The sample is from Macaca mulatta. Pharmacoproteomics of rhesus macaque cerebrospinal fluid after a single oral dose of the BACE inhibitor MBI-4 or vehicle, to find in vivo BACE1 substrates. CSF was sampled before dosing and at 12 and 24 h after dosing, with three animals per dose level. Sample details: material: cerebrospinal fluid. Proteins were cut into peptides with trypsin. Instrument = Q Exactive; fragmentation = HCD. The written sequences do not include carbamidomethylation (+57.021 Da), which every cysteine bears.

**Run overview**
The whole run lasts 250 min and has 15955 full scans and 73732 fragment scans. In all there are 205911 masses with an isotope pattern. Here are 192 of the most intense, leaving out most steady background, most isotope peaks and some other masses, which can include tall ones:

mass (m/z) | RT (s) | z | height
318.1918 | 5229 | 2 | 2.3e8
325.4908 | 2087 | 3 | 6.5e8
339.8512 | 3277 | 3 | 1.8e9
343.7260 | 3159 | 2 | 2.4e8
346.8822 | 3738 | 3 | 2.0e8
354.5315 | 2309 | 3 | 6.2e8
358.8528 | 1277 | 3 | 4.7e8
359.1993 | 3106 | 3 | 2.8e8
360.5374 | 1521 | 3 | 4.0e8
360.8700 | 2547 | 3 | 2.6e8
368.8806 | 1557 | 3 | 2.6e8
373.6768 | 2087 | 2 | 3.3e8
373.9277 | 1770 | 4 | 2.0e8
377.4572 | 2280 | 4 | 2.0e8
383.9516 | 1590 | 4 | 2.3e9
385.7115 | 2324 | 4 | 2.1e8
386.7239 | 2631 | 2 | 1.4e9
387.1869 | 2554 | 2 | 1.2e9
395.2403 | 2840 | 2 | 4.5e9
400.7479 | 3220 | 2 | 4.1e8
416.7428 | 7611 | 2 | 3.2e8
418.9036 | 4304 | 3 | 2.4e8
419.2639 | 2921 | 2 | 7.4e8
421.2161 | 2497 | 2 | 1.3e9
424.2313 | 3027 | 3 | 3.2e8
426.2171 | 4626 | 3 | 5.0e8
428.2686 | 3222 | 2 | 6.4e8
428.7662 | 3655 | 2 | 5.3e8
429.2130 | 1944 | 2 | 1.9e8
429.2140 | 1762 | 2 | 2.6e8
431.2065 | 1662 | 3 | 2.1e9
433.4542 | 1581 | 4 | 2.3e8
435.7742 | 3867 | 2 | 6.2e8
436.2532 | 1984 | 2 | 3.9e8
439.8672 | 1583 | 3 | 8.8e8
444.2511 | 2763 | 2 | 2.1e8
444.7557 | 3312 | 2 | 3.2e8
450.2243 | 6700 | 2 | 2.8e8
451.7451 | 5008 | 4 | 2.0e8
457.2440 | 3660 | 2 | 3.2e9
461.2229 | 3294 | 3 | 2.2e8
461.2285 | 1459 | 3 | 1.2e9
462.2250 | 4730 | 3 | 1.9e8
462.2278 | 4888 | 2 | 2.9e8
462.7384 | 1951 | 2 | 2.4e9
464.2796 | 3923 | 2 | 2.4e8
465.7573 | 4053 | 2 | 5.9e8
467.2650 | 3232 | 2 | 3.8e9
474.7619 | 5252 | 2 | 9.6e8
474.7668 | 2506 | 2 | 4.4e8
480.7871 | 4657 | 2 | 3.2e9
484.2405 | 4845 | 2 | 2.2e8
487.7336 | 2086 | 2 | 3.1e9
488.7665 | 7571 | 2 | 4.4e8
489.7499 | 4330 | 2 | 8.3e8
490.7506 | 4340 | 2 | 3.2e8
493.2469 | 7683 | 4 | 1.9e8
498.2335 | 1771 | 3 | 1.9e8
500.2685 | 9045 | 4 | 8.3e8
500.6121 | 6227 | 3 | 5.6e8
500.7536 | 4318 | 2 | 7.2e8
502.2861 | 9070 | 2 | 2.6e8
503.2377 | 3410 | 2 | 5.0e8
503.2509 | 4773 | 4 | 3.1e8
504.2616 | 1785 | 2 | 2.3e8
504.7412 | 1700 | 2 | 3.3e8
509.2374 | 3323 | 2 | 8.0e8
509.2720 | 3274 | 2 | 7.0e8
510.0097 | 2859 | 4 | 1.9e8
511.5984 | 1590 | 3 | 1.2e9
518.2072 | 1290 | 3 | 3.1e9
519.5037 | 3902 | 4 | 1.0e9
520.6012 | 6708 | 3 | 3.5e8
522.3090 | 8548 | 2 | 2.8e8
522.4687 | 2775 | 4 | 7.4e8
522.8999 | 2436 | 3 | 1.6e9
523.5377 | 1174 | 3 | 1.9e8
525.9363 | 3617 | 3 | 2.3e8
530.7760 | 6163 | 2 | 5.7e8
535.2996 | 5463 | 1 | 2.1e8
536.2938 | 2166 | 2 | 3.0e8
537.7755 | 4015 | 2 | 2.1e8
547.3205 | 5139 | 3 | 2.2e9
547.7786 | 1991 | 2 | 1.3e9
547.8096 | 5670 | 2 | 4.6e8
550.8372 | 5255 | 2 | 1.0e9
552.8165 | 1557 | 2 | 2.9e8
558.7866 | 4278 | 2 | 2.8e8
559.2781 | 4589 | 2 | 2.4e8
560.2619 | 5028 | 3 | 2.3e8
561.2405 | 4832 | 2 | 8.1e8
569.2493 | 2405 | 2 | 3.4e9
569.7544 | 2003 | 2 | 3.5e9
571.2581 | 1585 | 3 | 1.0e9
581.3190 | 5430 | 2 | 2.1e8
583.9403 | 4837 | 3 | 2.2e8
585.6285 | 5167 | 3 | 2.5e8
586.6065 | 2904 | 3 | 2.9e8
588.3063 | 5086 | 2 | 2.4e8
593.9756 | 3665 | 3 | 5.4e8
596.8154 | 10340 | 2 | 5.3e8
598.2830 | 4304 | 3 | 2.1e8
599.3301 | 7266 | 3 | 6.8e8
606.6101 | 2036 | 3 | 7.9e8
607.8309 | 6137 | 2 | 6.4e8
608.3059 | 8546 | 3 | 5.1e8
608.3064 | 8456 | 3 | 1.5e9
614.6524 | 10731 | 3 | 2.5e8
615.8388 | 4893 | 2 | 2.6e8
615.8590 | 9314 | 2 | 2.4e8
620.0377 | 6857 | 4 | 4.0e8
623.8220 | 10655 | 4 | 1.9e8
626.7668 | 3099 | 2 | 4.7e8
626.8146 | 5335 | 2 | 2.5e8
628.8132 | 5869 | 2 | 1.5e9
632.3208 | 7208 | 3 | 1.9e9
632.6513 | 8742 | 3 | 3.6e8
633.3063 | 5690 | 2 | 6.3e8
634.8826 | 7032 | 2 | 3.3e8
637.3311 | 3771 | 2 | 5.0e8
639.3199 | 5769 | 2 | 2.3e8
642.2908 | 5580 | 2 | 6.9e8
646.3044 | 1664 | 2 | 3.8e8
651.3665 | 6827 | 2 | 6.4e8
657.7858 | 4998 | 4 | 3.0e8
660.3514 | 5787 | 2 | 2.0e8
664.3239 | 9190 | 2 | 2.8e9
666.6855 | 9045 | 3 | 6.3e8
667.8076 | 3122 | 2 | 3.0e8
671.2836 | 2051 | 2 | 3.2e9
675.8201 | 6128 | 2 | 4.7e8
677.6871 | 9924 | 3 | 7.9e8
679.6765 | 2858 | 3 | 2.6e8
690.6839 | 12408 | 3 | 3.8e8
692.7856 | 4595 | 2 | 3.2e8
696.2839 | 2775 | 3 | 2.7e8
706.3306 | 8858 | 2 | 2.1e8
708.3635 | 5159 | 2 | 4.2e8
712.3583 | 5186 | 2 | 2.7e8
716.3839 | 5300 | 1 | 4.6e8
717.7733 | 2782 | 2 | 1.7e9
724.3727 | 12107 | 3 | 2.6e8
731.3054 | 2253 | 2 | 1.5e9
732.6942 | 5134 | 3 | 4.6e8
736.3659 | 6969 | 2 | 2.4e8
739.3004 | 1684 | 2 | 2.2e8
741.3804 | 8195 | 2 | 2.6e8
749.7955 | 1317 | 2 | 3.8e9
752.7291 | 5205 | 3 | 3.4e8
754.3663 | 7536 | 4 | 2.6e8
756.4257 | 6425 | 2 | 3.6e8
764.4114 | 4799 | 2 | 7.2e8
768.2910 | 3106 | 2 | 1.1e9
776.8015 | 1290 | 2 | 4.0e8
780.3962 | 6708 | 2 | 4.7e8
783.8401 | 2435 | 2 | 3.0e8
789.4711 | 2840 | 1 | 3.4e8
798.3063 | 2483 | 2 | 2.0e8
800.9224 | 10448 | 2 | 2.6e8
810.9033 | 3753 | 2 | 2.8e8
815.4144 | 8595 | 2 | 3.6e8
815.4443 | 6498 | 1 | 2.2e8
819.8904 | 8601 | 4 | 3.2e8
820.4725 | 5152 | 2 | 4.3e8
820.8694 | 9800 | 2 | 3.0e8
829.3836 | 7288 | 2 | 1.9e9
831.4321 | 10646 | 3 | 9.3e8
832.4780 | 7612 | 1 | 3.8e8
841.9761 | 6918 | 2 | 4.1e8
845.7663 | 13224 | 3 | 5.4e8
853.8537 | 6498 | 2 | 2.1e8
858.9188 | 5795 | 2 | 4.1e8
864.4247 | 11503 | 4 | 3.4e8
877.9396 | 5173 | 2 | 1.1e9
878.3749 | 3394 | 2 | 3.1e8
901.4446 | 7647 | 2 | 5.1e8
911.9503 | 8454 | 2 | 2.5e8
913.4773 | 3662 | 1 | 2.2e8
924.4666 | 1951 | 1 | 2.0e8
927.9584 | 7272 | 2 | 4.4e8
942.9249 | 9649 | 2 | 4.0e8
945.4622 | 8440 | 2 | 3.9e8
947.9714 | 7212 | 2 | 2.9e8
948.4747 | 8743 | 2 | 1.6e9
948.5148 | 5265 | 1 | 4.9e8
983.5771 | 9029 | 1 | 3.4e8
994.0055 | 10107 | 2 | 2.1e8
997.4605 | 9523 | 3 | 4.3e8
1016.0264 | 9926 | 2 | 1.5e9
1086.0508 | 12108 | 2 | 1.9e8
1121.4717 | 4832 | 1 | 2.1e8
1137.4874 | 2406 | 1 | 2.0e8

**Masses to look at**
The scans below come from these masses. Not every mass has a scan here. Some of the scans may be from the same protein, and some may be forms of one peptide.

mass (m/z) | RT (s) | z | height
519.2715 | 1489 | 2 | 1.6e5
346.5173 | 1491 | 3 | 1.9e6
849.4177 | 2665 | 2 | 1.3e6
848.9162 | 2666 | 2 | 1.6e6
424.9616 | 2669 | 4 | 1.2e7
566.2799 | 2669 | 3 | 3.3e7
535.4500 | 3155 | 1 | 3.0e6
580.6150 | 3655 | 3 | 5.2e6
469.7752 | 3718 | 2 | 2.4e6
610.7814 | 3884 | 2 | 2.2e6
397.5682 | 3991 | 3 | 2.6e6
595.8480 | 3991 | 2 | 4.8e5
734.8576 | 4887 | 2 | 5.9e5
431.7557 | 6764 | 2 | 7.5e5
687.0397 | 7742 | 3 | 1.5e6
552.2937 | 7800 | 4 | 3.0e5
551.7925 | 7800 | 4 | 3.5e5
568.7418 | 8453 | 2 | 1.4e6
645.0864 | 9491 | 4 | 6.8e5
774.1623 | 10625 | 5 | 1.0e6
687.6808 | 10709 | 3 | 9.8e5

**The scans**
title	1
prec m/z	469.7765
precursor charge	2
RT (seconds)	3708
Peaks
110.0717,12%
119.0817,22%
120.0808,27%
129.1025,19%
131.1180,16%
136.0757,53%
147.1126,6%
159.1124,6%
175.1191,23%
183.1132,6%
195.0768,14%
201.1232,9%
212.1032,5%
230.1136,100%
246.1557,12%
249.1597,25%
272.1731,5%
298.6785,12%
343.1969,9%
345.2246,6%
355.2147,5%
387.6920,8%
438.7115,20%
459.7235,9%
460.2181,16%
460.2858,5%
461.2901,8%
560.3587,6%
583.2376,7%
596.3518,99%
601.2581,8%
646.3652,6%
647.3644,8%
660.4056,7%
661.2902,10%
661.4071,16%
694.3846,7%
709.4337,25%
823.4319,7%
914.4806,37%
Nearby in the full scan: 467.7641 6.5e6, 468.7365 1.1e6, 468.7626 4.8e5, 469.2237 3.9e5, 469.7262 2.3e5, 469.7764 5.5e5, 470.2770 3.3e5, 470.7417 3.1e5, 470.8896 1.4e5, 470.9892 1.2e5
Assignments:
- y_1, 175.12
- b_2-18, 212.10
- b_2, 230.11
- y_6^2, 298.68
- b_3, 343.20
- y_3, 345.22
- y_6, 596.35
- y_7, 709.43
Candidate sequences:
* TQLPGPGLR - 95%

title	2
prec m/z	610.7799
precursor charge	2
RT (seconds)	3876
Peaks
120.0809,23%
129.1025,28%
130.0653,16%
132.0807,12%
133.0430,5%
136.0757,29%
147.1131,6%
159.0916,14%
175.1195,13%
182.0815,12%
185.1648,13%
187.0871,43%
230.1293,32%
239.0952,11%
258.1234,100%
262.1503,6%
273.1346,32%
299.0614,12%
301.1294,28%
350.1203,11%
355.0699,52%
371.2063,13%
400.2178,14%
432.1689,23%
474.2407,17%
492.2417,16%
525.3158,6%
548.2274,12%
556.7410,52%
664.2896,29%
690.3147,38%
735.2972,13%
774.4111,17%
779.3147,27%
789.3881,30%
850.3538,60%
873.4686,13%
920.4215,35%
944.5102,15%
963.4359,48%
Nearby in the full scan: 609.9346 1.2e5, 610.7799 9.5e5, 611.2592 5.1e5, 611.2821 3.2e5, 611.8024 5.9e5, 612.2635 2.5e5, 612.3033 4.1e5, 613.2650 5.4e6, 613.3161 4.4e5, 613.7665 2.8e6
Assignments:
- imm. W, 159.09
- y_1, 175.12
- a_2, 230.13
- b_2, 258.12
- y_2, 262.15
- b_3, 371.21
- y_4, 492.24
- y_6, 664.29
- y_7, 779.31
- y_8, 850.35
- y_9, 963.44
Candidate sequences:
* AWLADGDTESR - 99%

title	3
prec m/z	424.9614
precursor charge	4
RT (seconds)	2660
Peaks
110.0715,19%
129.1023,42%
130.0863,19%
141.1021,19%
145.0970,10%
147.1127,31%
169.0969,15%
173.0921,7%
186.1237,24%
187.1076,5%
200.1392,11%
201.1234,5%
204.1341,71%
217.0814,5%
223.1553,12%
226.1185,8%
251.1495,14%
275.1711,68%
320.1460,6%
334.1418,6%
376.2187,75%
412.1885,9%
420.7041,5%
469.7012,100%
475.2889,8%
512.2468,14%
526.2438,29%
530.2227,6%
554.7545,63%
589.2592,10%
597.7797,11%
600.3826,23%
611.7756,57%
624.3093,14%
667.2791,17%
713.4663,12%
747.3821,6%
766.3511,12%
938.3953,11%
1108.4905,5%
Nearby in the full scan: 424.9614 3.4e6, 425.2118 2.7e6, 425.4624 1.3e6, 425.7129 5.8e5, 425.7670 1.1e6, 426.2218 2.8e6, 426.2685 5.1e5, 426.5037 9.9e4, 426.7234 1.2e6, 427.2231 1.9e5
Assignments:
- imm. H, 110.07
- y_1-18, 129.10
- y_1-17, 130.09
- TA-28 internal, 145.10
- y_1, 147.11
- TA internal, 173.09
- y_2-18, 186.12
- y_2-17, 187.11
- VT internal, 201.12
- y_2, 204.13
- a_2, 217.08
- y_3, 275.17
- b_5^2, 334.14
- y_4, 376.22
- b_7^2, 412.19
- precursor-17^4, 420.70
- b_8^2, 469.70
- y_5, 475.29
- b_9^2, 526.24
- b_4, 530.22
- b_10^2, 554.75
- b_11^2, 611.78
- b_5, 667.28
- b_6, 766.35
- b_8, 938.40
Candidate sequences:
* DEERHVGDLGNVTAGK - 99%

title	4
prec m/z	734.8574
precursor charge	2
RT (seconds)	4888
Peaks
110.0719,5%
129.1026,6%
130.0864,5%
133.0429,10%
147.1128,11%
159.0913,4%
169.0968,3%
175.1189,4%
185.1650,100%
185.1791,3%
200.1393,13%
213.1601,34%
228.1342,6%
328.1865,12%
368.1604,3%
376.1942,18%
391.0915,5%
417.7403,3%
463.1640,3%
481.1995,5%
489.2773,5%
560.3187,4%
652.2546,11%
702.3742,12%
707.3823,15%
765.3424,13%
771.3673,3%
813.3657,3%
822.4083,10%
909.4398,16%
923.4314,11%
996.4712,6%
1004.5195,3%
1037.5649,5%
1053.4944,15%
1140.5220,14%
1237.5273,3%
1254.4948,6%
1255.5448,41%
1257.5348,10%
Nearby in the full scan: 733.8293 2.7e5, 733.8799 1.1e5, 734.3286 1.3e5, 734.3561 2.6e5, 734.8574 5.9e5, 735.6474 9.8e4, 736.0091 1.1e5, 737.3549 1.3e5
Assignments:
- y_1, 175.12
- a_2, 185.17
- b_2, 213.16
- b_3, 328.19
- y_3, 376.19
- y_4, 489.28
- y_5, 560.32
- y_6, 707.38
- y_7, 822.41
- y_8, 909.44
- y_9, 996.47
- y_10, 1053.49
- y_11, 1140.52
- y_12, 1255.54
Candidate sequences:
* VIDSGSSDFALSNR isolated at M+1 - 99%

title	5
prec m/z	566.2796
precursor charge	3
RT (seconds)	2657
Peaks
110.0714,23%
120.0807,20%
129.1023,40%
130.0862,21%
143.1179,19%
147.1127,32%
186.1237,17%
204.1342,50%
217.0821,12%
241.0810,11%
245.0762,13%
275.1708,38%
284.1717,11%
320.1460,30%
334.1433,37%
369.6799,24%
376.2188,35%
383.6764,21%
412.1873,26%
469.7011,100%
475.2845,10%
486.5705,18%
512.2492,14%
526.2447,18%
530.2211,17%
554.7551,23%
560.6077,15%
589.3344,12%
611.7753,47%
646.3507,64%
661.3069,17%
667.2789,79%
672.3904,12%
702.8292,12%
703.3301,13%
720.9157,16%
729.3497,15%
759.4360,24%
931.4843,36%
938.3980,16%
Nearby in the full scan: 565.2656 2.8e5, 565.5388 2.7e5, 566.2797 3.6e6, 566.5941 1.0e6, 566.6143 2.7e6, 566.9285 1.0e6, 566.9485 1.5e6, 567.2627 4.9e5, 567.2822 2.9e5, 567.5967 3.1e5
Same neutral mass as scan 3, in a different charge state and at about the same time. Recurring here: that scan's b_9^2, b_10^2, b_11^2, y_1, y_2, y_3, y_4 and y_5.
Assignments:
- imm. H, 110.07
- y_1-18, 129.10
- y_1-17, 130.09
- y_1, 147.11
- y_2-18, 186.12
- y_2, 204.13
- a_2, 217.08
- b_2, 245.08
- y_3, 275.17
- b_5^2, 334.14
- y_4, 376.22
- b_6^2, 383.68
- b_7^2, 412.19
- b_8^2, 469.70
- y_5, 475.28
- b_9^2, 526.24
- b_4, 530.22
- b_10^2, 554.76
- precursor-17^3, 560.61
- y_6, 589.33
- b_11^2, 611.78
- y_7, 646.35
- b_12^2, 661.31
- b_5, 667.28
- b_13-18^2, 702.83
- b_13-18^2 13C, 703.33
- y_8, 759.44
- y_10, 931.48
- b_8, 938.40
Candidate sequences:
* DEERHVGDLGNVTAGK - 99%

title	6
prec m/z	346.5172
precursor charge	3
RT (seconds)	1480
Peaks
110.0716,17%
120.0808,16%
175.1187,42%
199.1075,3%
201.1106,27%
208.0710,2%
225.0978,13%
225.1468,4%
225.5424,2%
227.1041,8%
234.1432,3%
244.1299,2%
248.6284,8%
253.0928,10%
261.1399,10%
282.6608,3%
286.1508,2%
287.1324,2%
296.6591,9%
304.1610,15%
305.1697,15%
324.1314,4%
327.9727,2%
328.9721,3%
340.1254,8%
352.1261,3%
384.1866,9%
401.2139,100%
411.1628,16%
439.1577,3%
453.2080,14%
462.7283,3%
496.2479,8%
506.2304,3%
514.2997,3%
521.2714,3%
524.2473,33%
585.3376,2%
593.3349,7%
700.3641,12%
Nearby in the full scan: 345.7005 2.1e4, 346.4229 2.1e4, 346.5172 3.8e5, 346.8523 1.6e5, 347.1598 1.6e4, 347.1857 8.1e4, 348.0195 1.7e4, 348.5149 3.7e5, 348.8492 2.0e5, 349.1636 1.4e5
Assignments:
- imm. H, 110.07
- y_1, 175.12
- y_3^2, 201.11
- SH internal, 225.10
- b_4^2, 227.10
- HD internal, 253.09
- y_2-18, 286.15
- y_2-17, 287.13
- y_2, 304.16
- HDA internal, 324.13
- SHD internal, 340.13
- y_3-17, 384.19
- y_3, 401.21
- SHDA internal, 411.16
- b_4, 453.21
- y_8^2, 462.73
- a_5, 496.25
- b_5-18, 506.23
- y_4, 514.30
- b_5, 524.25
- y_5, 585.34
- y_6, 700.36
Candidate sequences:
* LSHDALPER - 99%

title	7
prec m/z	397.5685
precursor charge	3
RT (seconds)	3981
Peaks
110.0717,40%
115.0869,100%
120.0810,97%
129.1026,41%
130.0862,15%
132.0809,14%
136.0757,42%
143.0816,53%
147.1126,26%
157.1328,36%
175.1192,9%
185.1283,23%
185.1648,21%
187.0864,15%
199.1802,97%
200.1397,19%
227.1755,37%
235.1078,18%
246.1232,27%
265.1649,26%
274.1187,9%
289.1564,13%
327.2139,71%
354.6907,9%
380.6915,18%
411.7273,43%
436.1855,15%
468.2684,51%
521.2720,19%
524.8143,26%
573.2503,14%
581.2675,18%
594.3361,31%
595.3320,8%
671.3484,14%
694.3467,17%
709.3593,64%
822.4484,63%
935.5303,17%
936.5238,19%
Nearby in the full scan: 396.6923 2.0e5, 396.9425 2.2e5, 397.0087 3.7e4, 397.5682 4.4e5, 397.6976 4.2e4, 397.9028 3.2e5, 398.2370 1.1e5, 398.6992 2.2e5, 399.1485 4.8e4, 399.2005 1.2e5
Assignments:
- a_2, 115.09
- y_1-18, 129.10
- y_1-17, 130.09
- imm. Y, 136.08
- b_2, 143.08
- y_1, 147.11
- AL-28 internal, 157.13
- AL internal, 185.13
- LL-28 internal, 199.18
- LL internal, 227.18
- y_4-17^2, 289.16
- y_6^2, 411.73
- y_7^2, 468.27
- y_8^2, 524.81
- y_4, 594.34
- y_5, 709.36
- y_6, 822.45
- y_7, 935.53
Candidate sequences:
* AALLLDQYRK - 99%

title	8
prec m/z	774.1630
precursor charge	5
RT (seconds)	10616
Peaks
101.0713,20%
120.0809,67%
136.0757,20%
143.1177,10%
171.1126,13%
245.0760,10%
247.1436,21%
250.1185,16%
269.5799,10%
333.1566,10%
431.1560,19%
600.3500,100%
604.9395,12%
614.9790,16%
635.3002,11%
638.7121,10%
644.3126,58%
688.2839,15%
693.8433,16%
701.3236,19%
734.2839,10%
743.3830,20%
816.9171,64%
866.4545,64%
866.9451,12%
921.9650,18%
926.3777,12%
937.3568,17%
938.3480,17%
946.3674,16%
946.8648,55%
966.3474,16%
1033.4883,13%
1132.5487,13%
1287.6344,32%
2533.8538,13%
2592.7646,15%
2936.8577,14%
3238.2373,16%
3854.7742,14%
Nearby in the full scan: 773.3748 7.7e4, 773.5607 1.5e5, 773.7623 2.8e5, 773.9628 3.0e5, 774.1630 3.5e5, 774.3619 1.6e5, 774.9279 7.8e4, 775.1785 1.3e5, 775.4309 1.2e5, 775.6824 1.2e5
Assignments:
- a_1, 101.07
- imm. F, 120.08
- imm. Y, 136.08
- ED internal, 245.08
- VF internal, 247.14
- b_3, 333.16
- b_4-17, 431.16
- y_5, 600.35
- y_11-18^2, 635.30
- y_11^2, 644.31
- PHSHND internal, 688.28
- y_12^2, 693.84
- y_13^2, 743.38
- y_14^2, 816.92
- y_15^2, 866.45
- y_16-17^2, 921.97
- b_8, 926.38
- b_16-18^2, 937.36
- b_16^2, 946.37
- b_16^2 13C, 946.86
- y_11, 1287.63
Candidate sequences:
* QGFDISYDPHDWDAEDLQVFVVPHSHNDPGWIK isolated at M+3 - 90%

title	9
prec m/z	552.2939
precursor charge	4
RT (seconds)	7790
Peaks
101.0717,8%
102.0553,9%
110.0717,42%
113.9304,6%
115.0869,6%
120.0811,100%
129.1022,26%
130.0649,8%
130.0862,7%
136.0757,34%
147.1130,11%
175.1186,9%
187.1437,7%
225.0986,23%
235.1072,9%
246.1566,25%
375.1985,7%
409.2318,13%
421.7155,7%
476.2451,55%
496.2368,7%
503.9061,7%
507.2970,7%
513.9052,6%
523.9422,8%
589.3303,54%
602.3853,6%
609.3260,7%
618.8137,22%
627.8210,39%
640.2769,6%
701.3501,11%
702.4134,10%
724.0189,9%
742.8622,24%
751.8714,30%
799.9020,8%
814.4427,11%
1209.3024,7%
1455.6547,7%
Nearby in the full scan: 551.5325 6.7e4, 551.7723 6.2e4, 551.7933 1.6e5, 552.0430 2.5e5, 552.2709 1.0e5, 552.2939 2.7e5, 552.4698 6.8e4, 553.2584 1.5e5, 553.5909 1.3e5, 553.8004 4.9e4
Assignments:
- imm. E, 102.06
- imm. H, 110.07
- imm. F, 120.08
- imm. Y, 136.08
- y_1, 175.12
- b_2, 225.10
- y_2, 246.16
- y_3, 375.20
- b_8^2, 421.72
- y_4, 476.25
- y_5, 589.33
- b_12-18^2, 618.81
- b_12^2, 627.82
- b_13^2, 701.35
- y_6, 702.41
- b_14-18^2, 742.86
- b_14^2, 751.87
- b_15-17^2, 799.90
Candidate sequences:
* HSGLAGRYPLSDFTLLTEAR isolated at M+2 - 99%

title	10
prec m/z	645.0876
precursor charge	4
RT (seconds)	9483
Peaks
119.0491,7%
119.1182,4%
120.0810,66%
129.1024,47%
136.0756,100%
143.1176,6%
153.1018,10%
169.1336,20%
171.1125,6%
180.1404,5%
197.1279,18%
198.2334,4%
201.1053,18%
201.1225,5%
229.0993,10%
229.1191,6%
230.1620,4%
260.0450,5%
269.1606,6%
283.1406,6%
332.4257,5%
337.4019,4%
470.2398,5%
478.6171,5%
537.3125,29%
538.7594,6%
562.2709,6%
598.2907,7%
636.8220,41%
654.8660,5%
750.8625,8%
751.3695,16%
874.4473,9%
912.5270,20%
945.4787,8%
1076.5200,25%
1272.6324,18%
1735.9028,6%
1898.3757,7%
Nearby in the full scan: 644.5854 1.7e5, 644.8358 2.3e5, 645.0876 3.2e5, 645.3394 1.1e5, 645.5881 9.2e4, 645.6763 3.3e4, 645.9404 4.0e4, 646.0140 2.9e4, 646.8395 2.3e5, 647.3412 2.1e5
Assignments:
- imm. F, 120.08
- y_1-18, 129.10
- imm. Y, 136.08
- PV-28 internal, 169.13
- PV internal, 197.13
- PM-28 internal, 201.11
- PM internal, 229.10
- y_4, 470.24
- y_9^2, 538.76
- PVMAY internal, 562.27
- y_5, 598.29
- y_11^2, 636.82
- y_13^2, 750.86
- y_13^2 13C, 751.37
- y_7, 874.45
- b_8, 912.53
- y_8, 945.48
- y_9, 1076.52
- y_11, 1272.63
Candidate sequences:
* KLPLQANFYPMPVMAYIQDAHK isolated at M+2 - 90%

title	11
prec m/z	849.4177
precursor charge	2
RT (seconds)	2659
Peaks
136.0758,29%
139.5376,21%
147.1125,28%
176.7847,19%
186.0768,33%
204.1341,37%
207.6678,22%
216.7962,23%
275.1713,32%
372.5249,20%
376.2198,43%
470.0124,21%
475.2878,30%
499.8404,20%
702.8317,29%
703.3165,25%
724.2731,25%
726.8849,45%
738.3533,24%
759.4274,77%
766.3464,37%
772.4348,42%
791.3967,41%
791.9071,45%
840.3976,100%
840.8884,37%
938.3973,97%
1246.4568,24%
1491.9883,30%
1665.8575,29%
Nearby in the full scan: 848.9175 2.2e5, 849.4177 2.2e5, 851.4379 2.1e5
Assignments:
- y_1, 147.11
- y_2, 204.13
- y_3, 275.17
- y_4, 376.22
- y_5, 475.29
- b_13-18^2, 702.83
- b_13-17^2, 703.32
- y_14^2, 726.88
- b_14-18^2, 738.35
- y_8, 759.43
- b_6, 766.35
- y_15^2, 791.40
- precursor-17^2, 840.40
- b_8, 938.40
Candidate sequences:
* DEERHVGDLGNVTAGK isolated at M+1 - 99%

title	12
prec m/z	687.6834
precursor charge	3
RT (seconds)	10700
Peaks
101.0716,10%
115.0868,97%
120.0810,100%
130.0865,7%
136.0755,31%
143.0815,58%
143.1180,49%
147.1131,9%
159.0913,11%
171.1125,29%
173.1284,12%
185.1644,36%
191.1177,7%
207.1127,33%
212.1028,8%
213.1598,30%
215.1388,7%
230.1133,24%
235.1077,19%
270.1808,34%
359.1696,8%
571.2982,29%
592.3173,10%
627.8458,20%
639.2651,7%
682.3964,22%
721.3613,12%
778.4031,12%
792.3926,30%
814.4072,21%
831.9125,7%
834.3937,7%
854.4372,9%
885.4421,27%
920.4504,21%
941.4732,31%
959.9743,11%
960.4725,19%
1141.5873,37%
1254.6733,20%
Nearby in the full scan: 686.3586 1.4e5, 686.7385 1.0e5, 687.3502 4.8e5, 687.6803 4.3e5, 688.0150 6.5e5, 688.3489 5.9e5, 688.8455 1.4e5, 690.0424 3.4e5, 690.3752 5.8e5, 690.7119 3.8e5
Assignments:
- a_1, 115.09
- imm. F, 120.08
- b_1, 143.08
- IG-28 internal, 143.12
- IG internal, 171.11
- VI-28 internal, 185.16
- SF-28 internal, 207.11
- b_2-18, 212.10
- VI internal, 213.16
- b_2, 230.11
- SF internal, 235.11
- b_3-18, 359.17
- y_11^2, 571.30
- y_12^2, 627.85
- y_6, 682.40
- y_15^2, 778.40
- y_8, 854.44
- y_9, 941.47
- y_18^2, 959.97
- y_18^2 13C, 960.47
- y_11, 1141.59
- y_12, 1254.67
Candidate sequences:
* [Carbamyl]-VSFEDSVISLSGDHSIIGR - 35%

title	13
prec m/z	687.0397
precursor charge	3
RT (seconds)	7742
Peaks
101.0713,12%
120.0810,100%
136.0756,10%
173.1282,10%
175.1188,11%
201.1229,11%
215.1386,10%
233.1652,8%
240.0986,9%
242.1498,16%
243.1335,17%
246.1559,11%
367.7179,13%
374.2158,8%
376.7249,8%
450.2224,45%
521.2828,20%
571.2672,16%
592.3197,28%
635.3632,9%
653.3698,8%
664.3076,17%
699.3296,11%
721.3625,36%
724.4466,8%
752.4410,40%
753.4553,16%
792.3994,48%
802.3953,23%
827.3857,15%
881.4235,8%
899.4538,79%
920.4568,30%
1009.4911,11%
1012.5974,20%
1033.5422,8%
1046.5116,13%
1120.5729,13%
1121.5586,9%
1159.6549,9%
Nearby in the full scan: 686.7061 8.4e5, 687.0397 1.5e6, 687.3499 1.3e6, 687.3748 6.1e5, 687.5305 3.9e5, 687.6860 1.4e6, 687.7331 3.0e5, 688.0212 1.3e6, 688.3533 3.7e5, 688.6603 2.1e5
Assignments: no assignments
Candidate sequences: no reliable match

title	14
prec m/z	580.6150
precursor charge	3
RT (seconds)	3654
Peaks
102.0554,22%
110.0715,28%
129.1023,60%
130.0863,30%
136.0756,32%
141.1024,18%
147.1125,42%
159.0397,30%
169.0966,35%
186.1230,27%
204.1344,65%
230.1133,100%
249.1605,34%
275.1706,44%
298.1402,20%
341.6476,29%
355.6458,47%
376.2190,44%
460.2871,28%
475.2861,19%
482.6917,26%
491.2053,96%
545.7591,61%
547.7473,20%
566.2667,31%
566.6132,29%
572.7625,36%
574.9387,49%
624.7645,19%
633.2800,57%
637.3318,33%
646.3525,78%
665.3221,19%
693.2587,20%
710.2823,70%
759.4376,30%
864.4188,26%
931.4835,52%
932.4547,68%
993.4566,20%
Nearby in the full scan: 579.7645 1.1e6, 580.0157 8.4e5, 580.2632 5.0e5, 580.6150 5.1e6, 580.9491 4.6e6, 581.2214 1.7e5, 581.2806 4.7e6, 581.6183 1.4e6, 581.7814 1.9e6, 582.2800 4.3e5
Against scan 5, this peptide measures about 43.01 Da heavier. The peaks in common include that scan's y_1, y_2, y_3, y_4, y_5, y_7, y_8 and y_10. Moved by the same mass, divided by the ion's charge: that scan's b_5 to 710.28, b_5^2 to 355.65, b_8^2 to 491.21, b_9^2 to 547.75, b_11^2 to 633.28.
Assignments:
- imm. E, 102.06
- imm. H, 110.07
- y_1-18, 129.10
- y_1-17, 130.09
- y_1, 147.11
- b_1, 159.04
- y_2-18, 186.12
- y_2, 204.13
- TAG internal, 230.11
- y_3, 275.17
- b_5^2, 355.65
- y_4, 376.22
- y_5, 475.29
- b_8-17^2, 482.69
- b_8^2, 491.21
- b_9^2, 547.75
- precursor-17^3, 574.94
- b_11-17^2, 624.76
- b_11^2, 633.28
- y_7, 646.35
- b_5-17, 693.26
- b_5, 710.28
- y_8, 759.44
- y_10, 931.48
Candidate sequences:
* [Carbamyl]-DEERHVGDLGNVTAGK - 85%

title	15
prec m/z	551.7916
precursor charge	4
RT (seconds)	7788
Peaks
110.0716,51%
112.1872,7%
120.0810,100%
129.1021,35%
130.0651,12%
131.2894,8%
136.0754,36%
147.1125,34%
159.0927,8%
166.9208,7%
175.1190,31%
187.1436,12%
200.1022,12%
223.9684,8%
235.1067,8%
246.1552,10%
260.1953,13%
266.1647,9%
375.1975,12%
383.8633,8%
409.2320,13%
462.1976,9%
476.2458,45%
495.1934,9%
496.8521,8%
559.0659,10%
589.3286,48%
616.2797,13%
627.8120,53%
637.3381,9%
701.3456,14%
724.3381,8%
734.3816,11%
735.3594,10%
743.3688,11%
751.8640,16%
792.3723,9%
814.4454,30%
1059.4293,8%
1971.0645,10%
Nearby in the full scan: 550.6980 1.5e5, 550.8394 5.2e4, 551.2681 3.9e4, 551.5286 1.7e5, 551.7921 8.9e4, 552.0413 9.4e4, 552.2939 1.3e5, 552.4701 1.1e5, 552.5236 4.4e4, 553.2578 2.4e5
Assignments:
- imm. H, 110.07
- imm. F, 120.08
- imm. Y, 136.08
- y_1, 175.12
- y_2, 246.16
- y_3, 375.20
- y_4, 476.25
- y_5, 589.33
- b_12^2, 627.81
- b_13^2, 701.35
- b_14^2, 751.86
Candidate sequences:
* HSGLAGRYPLSDFTLLTEAR - 90%

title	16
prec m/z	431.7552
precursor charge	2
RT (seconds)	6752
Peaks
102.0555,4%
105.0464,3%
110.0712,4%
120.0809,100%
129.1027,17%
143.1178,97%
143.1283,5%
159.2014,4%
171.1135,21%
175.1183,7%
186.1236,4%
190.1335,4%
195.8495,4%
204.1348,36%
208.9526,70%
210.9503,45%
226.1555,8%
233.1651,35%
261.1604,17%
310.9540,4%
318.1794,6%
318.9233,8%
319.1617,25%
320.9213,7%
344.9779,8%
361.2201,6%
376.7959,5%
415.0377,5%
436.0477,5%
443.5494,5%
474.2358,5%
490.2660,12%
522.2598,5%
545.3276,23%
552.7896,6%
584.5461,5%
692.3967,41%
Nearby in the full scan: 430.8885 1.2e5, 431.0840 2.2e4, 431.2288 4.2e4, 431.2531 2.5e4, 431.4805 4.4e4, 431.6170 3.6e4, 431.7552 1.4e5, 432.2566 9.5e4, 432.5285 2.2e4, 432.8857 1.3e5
Assignments:
- imm. F, 120.08
- y_1-18, 129.10
- a_2, 143.12
- b_2, 171.11
- y_2-18, 186.12
- y_2, 204.13
- LF-28 internal, 233.17
- LF internal, 261.16
- b_3, 318.18
- y_3, 319.16
- y_5, 545.33
- y_6, 692.40
Candidate sequences:
* GLFIIDGK - 50%

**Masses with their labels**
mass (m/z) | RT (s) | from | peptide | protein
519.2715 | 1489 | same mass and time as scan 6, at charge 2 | LSHDALPER | Alpha-mannosidase (A0A8J8YAH5)
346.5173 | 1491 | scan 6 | LSHDALPER | Alpha-mannosidase (A0A8J8YAH5)
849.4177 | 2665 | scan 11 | DEERHVGDLGNVTAGK isolated at M+1 | SOD1
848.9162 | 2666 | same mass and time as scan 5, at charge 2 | DEERHVGDLGNVTAGK | SOD1
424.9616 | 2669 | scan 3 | DEERHVGDLGNVTAGK | SOD1
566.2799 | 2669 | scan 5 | DEERHVGDLGNVTAGK | SOD1
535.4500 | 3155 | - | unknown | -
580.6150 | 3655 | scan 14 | [Carbamyl]-DEERHVGDLGNVTAGK | SOD1
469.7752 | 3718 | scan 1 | TQLPGPGLR | Alpha-mannosidase (A0A8J8YAH5)
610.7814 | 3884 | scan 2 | AWLADGDTESR | RNASET2
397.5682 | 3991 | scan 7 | AALLLDQYRK | Alpha-mannosidase (A0A8J8YAH5)
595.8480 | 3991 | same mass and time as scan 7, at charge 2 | AALLLDQYRK | Alpha-mannosidase (A0A8J8YAH5)
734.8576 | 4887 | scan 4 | VIDSGSSDFALSNR isolated at M+1 | Alpha-mannosidase (A0A8J8YAH5)
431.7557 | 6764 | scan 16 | GLFIIDGK (uncertain) | PRDX2, if the peptide is right
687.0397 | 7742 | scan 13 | unknown | -
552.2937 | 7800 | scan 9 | HSGLAGRYPLSDFTLLTEAR isolated at M+2 | Alpha-mannosidase (A0A8J8YAH5)
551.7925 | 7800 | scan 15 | HSGLAGRYPLSDFTLLTEAR | Alpha-mannosidase (A0A8J8YAH5)
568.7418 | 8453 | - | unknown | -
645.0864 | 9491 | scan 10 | KLPLQANFYPMPVMAYIQDAHK isolated at M+2 | Alpha-mannosidase (A0A8J8YAH5)
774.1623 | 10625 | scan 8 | QGFDISYDPHDWDAEDLQVFVVPHSHNDPGWIK isolated at M+3 | Alpha-mannosidase (A0A8J8YAH5)
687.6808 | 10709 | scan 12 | [Carbamyl]-VSFEDSVISLSGDHSIIGR (only a guess) | SOD1, if the peptide is right

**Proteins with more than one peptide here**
- Scans 1, 4, 6, 7, 8, 9, 10 and 15: 7 peptides of Alpha-mannosidase (EGK_17840, A0A8J8YAH5). These scans cover residues 150-182, 400-409, 541-560, 630-638, 755-768, 915-936 and 1031-1039 of its 1150 residues.